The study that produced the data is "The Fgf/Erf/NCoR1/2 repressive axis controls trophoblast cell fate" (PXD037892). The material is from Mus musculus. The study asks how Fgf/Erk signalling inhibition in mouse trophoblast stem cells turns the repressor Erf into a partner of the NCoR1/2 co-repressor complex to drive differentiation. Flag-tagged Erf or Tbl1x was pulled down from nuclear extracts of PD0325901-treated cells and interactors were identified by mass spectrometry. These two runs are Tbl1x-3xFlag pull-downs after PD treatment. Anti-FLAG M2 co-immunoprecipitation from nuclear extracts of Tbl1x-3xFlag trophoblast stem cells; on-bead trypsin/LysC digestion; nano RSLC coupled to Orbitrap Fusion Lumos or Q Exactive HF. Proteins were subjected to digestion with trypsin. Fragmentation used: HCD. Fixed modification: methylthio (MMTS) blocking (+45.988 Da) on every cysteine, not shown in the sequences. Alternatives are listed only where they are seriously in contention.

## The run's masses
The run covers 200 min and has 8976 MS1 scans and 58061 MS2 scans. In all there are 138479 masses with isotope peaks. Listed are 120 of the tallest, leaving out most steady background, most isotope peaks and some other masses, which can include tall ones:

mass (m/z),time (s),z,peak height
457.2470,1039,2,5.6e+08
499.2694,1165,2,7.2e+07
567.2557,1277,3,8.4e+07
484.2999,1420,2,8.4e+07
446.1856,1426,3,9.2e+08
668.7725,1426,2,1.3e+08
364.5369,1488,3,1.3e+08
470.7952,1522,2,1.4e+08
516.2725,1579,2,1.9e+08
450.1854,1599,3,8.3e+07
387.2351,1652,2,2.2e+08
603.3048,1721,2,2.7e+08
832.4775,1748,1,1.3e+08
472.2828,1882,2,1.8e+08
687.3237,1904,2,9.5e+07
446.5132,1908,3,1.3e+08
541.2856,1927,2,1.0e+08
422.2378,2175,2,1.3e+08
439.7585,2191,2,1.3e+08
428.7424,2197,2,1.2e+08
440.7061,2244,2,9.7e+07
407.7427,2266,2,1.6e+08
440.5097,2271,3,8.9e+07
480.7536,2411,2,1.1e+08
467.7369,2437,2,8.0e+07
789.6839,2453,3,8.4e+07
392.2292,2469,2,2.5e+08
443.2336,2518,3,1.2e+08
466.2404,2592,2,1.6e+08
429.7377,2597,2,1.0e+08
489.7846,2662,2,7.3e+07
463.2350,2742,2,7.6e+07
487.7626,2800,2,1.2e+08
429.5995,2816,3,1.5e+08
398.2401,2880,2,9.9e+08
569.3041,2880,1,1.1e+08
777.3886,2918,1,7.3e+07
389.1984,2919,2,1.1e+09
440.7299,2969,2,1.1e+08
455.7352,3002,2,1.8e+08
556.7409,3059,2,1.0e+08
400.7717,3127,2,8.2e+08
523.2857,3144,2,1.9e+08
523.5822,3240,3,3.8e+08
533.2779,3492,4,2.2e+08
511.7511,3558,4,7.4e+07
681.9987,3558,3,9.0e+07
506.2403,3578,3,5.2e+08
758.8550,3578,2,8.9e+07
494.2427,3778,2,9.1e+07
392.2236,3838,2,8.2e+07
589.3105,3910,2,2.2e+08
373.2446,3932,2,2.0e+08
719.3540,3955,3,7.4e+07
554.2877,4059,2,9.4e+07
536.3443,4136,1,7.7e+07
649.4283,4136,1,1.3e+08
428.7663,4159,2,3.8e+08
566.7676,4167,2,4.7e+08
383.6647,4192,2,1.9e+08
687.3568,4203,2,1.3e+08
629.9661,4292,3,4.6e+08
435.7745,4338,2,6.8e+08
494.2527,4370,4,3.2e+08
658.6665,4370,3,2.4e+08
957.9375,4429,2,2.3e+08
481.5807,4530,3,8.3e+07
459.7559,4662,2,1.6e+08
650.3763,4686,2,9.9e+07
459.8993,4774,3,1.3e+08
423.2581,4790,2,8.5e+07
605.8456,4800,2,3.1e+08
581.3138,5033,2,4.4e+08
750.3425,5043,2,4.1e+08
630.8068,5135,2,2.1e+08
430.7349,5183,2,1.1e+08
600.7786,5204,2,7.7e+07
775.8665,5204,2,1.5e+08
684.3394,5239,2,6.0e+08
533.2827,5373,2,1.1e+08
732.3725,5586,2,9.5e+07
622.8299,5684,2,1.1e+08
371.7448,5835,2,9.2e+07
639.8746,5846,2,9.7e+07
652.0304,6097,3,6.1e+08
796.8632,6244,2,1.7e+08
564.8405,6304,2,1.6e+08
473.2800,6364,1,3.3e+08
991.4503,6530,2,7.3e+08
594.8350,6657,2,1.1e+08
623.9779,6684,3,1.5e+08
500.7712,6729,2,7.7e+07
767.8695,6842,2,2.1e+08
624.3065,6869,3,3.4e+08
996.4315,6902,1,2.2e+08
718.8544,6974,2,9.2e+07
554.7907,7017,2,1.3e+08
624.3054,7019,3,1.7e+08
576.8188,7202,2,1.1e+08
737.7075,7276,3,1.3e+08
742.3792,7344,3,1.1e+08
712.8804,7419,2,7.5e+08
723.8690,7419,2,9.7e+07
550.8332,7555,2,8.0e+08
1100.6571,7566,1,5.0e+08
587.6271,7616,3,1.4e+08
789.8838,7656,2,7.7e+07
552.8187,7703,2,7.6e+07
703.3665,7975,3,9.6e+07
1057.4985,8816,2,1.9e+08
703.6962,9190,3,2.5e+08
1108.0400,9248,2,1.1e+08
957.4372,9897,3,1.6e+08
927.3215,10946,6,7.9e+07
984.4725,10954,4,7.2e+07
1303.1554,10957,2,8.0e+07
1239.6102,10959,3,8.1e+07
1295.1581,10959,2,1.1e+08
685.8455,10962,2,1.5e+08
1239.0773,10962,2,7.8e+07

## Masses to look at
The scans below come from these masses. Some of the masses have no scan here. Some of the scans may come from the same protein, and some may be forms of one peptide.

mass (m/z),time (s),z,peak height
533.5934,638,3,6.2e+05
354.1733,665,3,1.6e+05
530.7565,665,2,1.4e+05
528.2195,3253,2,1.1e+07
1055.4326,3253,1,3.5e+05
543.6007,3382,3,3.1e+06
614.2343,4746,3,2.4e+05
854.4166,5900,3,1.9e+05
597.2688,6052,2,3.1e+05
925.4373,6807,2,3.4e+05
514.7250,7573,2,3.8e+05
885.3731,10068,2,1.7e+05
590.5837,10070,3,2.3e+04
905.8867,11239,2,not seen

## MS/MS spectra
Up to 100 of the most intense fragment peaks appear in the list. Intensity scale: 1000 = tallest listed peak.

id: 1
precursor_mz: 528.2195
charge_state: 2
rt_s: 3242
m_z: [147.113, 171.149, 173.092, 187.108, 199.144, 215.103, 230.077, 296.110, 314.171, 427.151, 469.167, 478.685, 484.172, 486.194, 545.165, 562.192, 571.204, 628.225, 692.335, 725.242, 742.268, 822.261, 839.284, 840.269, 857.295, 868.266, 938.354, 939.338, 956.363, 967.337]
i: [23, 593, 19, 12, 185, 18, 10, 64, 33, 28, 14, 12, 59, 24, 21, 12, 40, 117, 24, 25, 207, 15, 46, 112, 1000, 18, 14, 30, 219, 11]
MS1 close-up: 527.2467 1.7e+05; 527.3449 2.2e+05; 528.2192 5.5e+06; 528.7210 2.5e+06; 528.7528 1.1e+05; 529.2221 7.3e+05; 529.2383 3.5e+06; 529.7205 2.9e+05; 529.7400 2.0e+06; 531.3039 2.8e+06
Peak assignments: y_1+ = 147.113 | a_2+ = 171.149 | int VD-CO = 187.108 | b_2+ = 199.144 | int VD = 215.103 | int DN = 230.077 | y_2+ = 296.110 | b_3+ = 314.171 | y_3+ = 427.151 | y_9++ = 478.685 | y_4+ = 484.172 | y_5+ = 571.204 | y_6+ = 628.225 | y_7-NH3+ = 725.242 | y_7+ = 742.268 | y_8-H2O+ = 839.284 | y_8-NH3+ = 840.269 | y_8+ = 857.295 | y_9-H2O+ = 938.354 | y_9-NH3+ = 939.338 | y_9+ = 956.363
ID: VVDNGSGMCK (secure, 99%)
Source protein: Actin, cytoplasmic 1 (Actb, P60710) (or a close relative)

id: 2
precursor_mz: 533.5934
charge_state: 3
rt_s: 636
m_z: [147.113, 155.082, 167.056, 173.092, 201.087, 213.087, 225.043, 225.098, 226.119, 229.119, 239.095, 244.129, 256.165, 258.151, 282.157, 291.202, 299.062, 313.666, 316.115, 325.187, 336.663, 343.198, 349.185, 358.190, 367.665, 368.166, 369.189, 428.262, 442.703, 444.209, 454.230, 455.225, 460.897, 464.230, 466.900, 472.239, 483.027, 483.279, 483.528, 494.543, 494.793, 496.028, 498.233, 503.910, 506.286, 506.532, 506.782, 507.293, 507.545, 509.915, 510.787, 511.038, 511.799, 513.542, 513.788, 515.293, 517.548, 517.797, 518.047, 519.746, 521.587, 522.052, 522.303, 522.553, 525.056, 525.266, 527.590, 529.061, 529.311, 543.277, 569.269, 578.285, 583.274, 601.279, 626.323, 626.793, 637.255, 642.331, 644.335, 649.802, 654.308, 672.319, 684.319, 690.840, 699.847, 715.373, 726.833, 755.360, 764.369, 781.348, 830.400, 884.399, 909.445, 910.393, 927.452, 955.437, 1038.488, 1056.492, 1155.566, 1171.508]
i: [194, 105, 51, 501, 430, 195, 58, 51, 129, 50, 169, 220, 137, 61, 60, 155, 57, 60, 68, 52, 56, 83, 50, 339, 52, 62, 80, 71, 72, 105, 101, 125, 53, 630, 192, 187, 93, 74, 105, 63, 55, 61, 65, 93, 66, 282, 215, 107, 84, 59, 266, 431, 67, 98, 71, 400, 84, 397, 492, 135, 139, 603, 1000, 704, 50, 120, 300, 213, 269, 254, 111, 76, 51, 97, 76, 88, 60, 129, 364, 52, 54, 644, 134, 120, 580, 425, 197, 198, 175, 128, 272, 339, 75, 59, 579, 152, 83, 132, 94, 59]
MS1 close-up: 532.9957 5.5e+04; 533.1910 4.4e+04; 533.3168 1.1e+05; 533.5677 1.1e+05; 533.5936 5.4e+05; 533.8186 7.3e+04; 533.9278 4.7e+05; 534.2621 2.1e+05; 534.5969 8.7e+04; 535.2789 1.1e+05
Peak assignments: y_1+ = 147.113 | a_2+ = 173.092 | b_2+ = 201.087 | int PD = 213.087 | int VE = 229.119 | int DK = 244.129 | y_4++ = 258.151 | int H(ox)K = 282.157 | y_5-H2O++ = 313.666 | b_3+ = 316.115 | b_6++ = 336.663 | int DKV = 343.198 | y_6-H2O++ = 349.185 | y_6++ = 358.190 | int SH(ox)K = 369.189 | y_3+ = 428.262 | b_8++ = 442.703 | b_4+ = 444.209 | y_8-H2O++ = 455.225 | y_8++ = 464.230 | y_12+++ = 466.900 | int EDKV = 472.239 | int ESH(ox)K = 498.233 | y_13+++ = 509.915 | y_4+ = 515.293 | y_9-H2O++ = 519.746 | b_5-H2O+ = 525.266 | prec-H2O+++ = 527.590 | b_5+ = 543.277 | y_10++ = 578.285 | y_5-H2O+ = 626.323 | y_11++ = 642.331 | y_5+ = 644.335 | b_6-H2O+ = 654.308 | b_6+ = 672.319 | y_12-H2O++ = 690.840 | y_12++ = 699.847 | y_6+ = 715.373 | b_13++ = 726.833 | y_13-H2O++ = 755.360 | y_13++ = 764.369 | y_7+ = 830.400 | b_8+ = 884.399 | y_8-H2O+ = 909.445 | y_8+ = 927.452 | b_9+ = 955.437 | y_9-H2O+ = 1038.488 | y_9+ = 1056.492 | y_10+ = 1155.566 | b_11+ = 1171.508
ID: AEDKVEPDAESH(ox)KK (uncertain, 50%)
Source protein: Multiple myeloma tumor-associated protein 2 homolog (Mmtag2, Q99LX5), if the peptide is right

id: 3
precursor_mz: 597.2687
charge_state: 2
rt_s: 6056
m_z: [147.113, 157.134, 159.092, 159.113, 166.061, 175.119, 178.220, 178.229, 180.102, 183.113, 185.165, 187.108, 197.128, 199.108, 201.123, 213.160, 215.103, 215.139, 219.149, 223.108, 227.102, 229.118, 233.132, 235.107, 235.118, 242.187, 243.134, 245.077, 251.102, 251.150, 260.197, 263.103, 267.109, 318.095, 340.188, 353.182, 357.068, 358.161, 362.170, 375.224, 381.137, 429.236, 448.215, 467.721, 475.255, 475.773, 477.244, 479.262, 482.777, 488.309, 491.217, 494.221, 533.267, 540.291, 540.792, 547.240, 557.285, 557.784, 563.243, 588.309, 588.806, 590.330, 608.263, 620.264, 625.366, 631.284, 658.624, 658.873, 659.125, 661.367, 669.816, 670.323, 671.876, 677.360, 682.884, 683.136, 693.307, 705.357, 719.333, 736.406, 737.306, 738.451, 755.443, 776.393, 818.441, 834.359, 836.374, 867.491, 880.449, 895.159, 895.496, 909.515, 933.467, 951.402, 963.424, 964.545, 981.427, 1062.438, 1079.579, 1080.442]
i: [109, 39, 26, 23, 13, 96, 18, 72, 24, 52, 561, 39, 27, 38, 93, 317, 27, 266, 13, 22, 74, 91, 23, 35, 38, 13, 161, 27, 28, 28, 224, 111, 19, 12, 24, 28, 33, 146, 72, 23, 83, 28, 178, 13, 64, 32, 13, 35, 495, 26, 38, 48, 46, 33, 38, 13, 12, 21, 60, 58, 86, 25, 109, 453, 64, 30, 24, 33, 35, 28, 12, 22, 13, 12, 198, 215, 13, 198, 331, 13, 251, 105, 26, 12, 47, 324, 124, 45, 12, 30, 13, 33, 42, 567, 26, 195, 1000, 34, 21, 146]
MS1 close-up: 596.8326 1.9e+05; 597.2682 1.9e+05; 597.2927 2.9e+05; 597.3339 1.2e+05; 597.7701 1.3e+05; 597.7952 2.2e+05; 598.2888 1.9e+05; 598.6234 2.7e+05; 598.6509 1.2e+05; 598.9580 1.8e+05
Peak assignments: y_1+ = 175.119 | a_2+ = 215.139 | b_2+ = 243.134 | b_3+ = 358.161 | y_3+ = 381.137 | y_4+ = 494.221 | y_5+ = 608.263 | y_6+ = 737.306 | y_7+ = 836.374 | y_8+ = 951.402 | y_9-H2O+ = 1062.438 | y_9+ = 1080.442
ID: LEDVENLGCR (secure, 99%)
Source protein: Anaphase-promoting complex subunit 7 (Anapc7, Q9WVM3)

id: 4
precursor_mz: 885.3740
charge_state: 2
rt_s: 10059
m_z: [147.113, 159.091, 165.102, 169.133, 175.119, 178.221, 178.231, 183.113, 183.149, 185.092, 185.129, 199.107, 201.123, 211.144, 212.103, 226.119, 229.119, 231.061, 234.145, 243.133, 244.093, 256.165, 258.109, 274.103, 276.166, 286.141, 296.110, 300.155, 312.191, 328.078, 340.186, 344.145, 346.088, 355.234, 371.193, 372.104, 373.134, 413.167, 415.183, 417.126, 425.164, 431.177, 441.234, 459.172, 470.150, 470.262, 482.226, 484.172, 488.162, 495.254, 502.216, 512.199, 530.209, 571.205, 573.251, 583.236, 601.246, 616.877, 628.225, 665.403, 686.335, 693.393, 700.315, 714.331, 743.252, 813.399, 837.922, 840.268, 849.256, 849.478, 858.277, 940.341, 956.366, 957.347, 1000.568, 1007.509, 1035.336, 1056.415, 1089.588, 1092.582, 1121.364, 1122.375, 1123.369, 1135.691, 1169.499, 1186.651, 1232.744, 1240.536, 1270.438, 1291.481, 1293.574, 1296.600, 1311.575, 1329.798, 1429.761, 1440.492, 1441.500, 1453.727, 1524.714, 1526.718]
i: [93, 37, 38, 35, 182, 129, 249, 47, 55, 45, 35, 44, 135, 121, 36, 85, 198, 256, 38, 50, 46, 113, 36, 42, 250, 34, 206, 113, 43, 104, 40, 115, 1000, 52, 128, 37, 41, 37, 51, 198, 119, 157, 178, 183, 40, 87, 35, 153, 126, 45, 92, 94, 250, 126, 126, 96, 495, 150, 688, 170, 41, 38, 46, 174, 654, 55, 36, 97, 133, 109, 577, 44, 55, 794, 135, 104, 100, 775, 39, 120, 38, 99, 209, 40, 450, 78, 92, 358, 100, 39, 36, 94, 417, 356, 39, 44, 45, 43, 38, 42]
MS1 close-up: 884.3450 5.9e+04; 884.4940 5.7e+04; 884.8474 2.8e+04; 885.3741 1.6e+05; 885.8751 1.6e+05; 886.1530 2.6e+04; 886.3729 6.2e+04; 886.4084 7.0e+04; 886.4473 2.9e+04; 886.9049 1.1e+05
Relative to scan 1, this peptide measures about 714.31 Da heavier. Recurring here: scan 1's y_1+, y_2+, y_4+, y_5+ and y_6+.
Peak assignments: y_1+ = 147.113 | int IA = 185.129 | int DI-CO = 201.123 | int DI = 229.119 | b_2+ = 231.061 | int IAA = 256.165 | y_2+ = 296.110 | int DIA = 300.155 | b_3-H2O+ = 328.078 | int DDI = 344.145 | b_3+ = 346.088 | int AALV = 355.234 | int DIAA = 371.193 | int DDIA = 415.183 | a_4+ = 431.177 | b_4+ = 459.172 | y_4+ = 484.172 | a_5+ = 502.216 | b_5-H2O+ = 512.199 | b_5+ = 530.209 | y_5+ = 571.205 | a_6+ = 573.251 | b_6-H2O+ = 583.236 | b_6+ = 601.246 | y_6+ = 628.225 | a_7+ = 686.335 | b_7+ = 714.331 | y_7+ = 743.252 | b_8+ = 813.399 | y_8-H2O+ = 840.268 | y_8+ = 858.277 | y_9+ = 957.347 | y_10+ = 1056.415 | y_11+ = 1169.499 | y_12+ = 1240.536 | y_13-H2O+ = 1293.574 | y_13+ = 1311.575
ID: DDDIAALVVDN(deam)GSGMCK (secure, 99%)
Source protein: Actin, cytoplasmic 1 (Actb, P60710)

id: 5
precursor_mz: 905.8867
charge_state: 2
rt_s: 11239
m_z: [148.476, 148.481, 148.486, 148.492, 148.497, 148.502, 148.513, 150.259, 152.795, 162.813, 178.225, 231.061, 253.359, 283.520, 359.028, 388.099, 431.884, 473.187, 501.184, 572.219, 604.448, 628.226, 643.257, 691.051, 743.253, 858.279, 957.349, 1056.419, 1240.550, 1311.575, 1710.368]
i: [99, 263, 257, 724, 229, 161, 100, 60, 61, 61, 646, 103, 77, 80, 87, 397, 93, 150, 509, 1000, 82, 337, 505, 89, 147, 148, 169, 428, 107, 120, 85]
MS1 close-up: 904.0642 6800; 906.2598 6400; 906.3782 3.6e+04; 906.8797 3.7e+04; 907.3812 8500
Peak assignments: b_3+ = 388.099 | a_4+ = 473.187 | b_4+ = 501.184 | b_5+ = 572.219 | y_6+ = 628.226 | b_6+ = 643.257
ID: (ac)-DDDIAALVVDNGSGMCK (probable, 90%)
Source protein: Actin, cytoplasmic 1 (Actb, P60710)

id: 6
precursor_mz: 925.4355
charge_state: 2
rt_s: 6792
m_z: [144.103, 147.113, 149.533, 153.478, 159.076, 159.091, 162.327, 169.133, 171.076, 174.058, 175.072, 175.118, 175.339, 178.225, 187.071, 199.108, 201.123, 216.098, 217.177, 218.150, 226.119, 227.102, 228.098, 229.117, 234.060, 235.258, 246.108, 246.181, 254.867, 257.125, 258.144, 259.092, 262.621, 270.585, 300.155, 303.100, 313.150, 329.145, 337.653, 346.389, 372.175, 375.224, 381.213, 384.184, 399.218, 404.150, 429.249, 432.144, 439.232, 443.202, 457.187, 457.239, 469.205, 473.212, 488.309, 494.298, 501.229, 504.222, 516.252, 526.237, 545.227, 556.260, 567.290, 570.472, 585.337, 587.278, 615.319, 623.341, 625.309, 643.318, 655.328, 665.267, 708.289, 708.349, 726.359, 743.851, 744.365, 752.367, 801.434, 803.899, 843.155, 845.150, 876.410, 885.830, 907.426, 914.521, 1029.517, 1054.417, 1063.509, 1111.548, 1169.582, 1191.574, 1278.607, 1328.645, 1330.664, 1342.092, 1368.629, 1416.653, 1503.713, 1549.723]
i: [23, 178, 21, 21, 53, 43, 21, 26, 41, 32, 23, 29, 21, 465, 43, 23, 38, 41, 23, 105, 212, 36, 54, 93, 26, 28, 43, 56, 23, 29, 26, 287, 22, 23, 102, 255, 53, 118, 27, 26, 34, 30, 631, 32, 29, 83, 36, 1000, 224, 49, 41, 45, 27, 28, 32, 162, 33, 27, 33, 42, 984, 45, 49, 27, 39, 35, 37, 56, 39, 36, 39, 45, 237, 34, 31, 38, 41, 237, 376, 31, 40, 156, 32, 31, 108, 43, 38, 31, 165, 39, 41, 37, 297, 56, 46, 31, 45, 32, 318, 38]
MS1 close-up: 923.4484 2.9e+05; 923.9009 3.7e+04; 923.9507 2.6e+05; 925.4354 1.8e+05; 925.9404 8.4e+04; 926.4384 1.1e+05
Peak assignments: y_1+ = 147.113 | b_2+ = 159.076 | b_3-H2O+ = 228.098 | b_3+ = 246.108 | y_2+ = 246.181 | int PQS = 313.150 | b_4-H2O+ = 329.145 | int EIE = 372.175 | y_3+ = 375.224 | y_4+ = 488.309 | int PSEIE = 556.260 | y_10-H2O++ = 587.278 | int PSEIEV = 655.328 | y_13-NH3++ = 743.851 | y_13++ = 752.367 | y_7+ = 801.434 | y_8+ = 914.521 | y_9+ = 1063.509 | y_10+ = 1191.574 | y_11+ = 1278.607 | y_13+ = 1503.713
ID: SASTPQSQCLPSEIEVK (secure, 99%)
Source protein: Anaphase-promoting complex subunit 7 (Anapc7, Q9WVM3)

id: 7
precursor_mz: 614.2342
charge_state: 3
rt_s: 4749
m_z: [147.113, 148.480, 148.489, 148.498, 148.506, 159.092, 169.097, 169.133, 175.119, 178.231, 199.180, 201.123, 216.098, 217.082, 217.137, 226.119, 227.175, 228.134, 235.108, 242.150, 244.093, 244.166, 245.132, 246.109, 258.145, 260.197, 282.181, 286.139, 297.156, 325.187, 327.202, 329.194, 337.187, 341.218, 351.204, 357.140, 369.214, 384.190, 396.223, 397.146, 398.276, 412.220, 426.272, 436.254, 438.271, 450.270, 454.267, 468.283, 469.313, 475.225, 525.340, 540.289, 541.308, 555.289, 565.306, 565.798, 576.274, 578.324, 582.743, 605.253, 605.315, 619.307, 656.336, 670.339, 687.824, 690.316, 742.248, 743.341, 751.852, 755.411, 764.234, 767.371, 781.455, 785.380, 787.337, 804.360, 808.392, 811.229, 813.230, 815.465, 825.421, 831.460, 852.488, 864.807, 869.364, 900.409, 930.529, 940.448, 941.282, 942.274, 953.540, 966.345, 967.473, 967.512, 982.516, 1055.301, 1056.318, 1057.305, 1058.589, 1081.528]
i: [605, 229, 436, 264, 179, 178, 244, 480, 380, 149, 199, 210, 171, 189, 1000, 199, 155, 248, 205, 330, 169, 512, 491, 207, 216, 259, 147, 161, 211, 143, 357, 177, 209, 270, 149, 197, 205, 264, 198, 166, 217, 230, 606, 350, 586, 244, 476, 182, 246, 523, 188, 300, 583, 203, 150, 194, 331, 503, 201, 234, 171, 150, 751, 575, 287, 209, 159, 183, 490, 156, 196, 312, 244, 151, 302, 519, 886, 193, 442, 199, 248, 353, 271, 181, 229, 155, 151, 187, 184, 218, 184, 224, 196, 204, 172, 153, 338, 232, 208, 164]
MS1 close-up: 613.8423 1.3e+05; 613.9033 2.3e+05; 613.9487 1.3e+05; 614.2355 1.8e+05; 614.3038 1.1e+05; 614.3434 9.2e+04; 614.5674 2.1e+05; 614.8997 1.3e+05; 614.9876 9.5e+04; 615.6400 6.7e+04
Peak assignments: none
ID: not identified

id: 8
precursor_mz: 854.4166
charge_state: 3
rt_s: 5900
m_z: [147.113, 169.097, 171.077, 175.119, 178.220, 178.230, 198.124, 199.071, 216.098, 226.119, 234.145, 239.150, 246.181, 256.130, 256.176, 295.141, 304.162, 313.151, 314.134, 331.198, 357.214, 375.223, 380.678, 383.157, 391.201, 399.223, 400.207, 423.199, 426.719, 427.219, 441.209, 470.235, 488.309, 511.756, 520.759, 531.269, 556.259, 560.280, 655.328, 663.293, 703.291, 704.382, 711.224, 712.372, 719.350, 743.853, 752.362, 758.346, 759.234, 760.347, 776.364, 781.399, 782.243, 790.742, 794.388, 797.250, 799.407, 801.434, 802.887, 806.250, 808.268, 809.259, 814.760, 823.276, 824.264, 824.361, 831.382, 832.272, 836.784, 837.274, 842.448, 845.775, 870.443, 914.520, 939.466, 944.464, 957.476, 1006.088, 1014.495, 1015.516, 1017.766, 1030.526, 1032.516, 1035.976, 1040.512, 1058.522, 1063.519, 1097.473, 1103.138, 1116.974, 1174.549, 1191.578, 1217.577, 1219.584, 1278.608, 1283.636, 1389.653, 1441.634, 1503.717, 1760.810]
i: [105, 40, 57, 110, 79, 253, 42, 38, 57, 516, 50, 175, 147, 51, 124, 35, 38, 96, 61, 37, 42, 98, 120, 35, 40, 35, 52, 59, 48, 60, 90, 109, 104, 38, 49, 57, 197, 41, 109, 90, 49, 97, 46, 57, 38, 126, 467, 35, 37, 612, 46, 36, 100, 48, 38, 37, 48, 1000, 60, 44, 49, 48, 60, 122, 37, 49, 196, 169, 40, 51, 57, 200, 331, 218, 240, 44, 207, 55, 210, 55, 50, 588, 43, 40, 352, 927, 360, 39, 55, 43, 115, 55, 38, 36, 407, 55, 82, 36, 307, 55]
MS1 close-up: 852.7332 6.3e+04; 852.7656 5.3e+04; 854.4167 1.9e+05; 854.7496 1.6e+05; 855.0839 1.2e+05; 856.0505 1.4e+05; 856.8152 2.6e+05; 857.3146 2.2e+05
Against scan 6, the neutral mass is about 711.37 Da heavier. Recurring here: scan 6's y_4+, y_7+, y_8+, y_9+, y_10+, y_11+, y_13+ and y_13++. Moved by the same mass: that scan's b_2+ to 870.443 (b_9+ here), b_3+ to 957.476 (b_10+ here).
Peak assignments: y_1+ = 147.113 | int PQ-CO = 198.124 | int QS = 216.098 | int PQ = 226.119 | b_2-NH3+ = 239.150 | y_2+ = 246.181 | b_2+ = 256.176 | int PQS-H2O = 295.141 | int PQS = 313.151 | int PSE = 314.134 | y_3-H2O+ = 357.214 | y_3+ = 375.223 | b_8-H2O++ = 391.201 | b_8++ = 400.207 | b_9-H2O++ = 426.719 | int LPSE = 427.219 | int PQSQ = 441.209 | b_10-H2O++ = 470.235 | y_4+ = 488.309 | b_11-H2O++ = 520.759 | int PSEIE = 556.259 | int PSEIEV = 655.328 | int PQSQCL = 703.291 | y_6+ = 704.382 | b_7+ = 712.372 | y_13-NH3++ = 743.853 | y_13++ = 752.362 | b_8-H2O+ = 781.399 | b_8+ = 799.407 | y_7+ = 801.434 | y_14++ = 802.887 | b_16++ = 824.361 | a_9+ = 842.448 | b_9+ = 870.443 | y_8+ = 914.520 | b_10-H2O+ = 939.466 | b_10+ = 957.476 | a_11+ = 1030.526 | b_11-H2O+ = 1040.512 | b_11+ = 1058.522 | y_9+ = 1063.519 | y_10-NH3+ = 1174.549 | y_10+ = 1191.578 | y_11+ = 1278.608 | b_13+ = 1283.636 | y_13+ = 1503.717 | b_17+ = 1760.810
ID: VRPSTGNSASTPQSQCLPSEIEVK (secure, 99%)
Source protein: Anaphase-promoting complex subunit 7 (Anapc7, Q9WVM3)

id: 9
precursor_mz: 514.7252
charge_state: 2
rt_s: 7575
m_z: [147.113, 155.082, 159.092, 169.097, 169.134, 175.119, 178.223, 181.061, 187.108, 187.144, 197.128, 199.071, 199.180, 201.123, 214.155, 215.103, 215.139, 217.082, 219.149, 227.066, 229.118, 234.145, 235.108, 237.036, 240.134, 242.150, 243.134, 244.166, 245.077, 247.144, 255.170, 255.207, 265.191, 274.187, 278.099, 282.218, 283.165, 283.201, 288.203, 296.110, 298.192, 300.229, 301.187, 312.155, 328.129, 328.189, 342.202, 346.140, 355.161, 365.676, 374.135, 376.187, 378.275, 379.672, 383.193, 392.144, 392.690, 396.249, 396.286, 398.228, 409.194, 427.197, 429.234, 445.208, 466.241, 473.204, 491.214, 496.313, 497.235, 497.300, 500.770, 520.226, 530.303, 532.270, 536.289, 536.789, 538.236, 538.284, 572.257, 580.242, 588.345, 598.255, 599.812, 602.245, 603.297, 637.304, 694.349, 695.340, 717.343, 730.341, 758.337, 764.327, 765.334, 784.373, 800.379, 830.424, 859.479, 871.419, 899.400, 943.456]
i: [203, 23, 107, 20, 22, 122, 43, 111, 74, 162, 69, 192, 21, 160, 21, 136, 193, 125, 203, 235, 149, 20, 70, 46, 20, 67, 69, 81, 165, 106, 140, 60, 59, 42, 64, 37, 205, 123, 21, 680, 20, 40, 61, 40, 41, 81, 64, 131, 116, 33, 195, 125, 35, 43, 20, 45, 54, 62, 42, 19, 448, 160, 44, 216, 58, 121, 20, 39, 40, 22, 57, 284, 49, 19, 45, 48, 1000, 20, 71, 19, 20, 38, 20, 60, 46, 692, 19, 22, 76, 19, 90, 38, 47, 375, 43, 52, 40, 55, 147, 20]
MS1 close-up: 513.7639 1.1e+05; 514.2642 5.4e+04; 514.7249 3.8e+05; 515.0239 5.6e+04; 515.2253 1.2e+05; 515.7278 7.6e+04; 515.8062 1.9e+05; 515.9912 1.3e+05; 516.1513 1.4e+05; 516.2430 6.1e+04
Peak assignments: y_1+ = 147.113 | int VE-CO = 201.123 | int EI-CO = 215.139 | a_2+ = 217.082 | int FV-CO = 219.149 | b_2-H2O+ = 227.066 | int VE = 229.118 | int EI = 243.134 | b_2+ = 245.077 | int FV = 247.144 | y_2-H2O+ = 278.099 | y_2+ = 296.110 | int VEI = 342.202 | b_3-H2O+ = 374.135 | int FVE = 376.187 | b_3+ = 392.144 | y_6++ = 392.690 | y_3+ = 409.194 | b_4-H2O+ = 473.204 | b_4+ = 491.214 | y_4-H2O+ = 520.226 | y_4+ = 538.236 | b_5-H2O+ = 602.245 | y_5+ = 637.304 | y_6+ = 784.373 | y_7+ = 899.400
ID: EDFVEICK (secure, 99%)
Source protein: Multiple myeloma tumor-associated protein 2 homolog (Mmtag2, Q99LX5)

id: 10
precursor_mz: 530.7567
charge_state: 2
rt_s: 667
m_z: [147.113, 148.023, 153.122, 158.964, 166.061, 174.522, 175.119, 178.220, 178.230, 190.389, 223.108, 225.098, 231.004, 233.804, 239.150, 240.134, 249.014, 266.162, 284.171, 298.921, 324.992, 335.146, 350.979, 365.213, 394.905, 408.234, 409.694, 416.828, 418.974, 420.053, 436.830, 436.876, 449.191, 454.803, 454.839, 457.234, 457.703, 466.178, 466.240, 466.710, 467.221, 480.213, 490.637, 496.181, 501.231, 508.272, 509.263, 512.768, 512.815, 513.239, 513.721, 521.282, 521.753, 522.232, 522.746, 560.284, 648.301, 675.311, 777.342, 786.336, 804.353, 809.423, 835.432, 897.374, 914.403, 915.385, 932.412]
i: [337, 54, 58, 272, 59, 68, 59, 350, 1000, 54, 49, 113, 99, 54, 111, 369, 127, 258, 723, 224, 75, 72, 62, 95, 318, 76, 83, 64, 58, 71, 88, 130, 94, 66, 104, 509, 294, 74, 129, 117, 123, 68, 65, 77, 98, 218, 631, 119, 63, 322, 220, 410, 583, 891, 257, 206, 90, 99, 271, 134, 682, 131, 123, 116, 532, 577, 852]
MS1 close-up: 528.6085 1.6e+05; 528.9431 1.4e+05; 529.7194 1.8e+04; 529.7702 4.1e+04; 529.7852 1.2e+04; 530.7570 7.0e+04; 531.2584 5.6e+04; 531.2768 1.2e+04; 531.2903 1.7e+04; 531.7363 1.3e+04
Peak assignments: y_1+ = 147.113 | b_2-H2O+ = 239.150 | b_2-NH3+ = 240.134 | y_2-H2O+ = 266.162 | y_2+ = 284.171 | b_7-NH3++ = 449.191 | b_7++ = 457.703 | y_7++ = 466.710 | b_4+ = 501.231 | prec-H2O++ = 521.753 | y_4+ = 560.284 | b_5+ = 648.301 | y_5+ = 675.311 | b_6+ = 777.342 | y_6-H2O+ = 786.336 | y_6+ = 804.353 | b_7-NH3+ = 897.374 | b_7+ = 914.403 | y_7-NH3+ = 915.385 | y_7+ = 932.412
ID: KQEDFEHK (secure, 99%)
Source protein: Protein KRI1 homolog (Kri1, Q8VDQ9)

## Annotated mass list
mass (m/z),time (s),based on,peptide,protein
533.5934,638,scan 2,AEDKVEPDAESH(ox)KK (uncertain),"Mmtag2, if the peptide is right"
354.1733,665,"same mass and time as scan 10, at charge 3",KQEDFEHK,Kri1
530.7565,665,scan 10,KQEDFEHK,Kri1
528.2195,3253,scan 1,VVDNGSGMCK,Actb (or a close relative)
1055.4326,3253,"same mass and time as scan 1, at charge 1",VVDNGSGMCK,Actb (or a close relative)
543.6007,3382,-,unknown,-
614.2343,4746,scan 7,unknown,-
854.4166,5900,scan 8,VRPSTGNSASTPQSQCLPSEIEVK,Anapc7
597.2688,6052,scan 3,LEDVENLGCR,Anapc7
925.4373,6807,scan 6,SASTPQSQCLPSEIEVK,Anapc7
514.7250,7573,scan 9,EDFVEICK,Mmtag2
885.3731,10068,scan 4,DDDIAALVVDN(deam)GSGMCK,Actb
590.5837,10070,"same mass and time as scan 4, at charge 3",DDDIAALVVDN(deam)GSGMCK,Actb
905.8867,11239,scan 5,(ac)-DDDIAALVVDNGSGMCK,Actb

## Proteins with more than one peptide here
- Scans 1, 4 and 5: 2 peptides of Actin, cytoplasmic 1 (Actb, P60710). These scans cover residues 2-18 of its 375 residues. 1 of the peptides could also come from a close relative.
- Scans 3, 6 and 8: 3 peptides of Anaphase-promoting complex subunit 7 (Anapc7, Q9WVM3). These scans cover residues 82-105 and 287-296 of its 565 residues.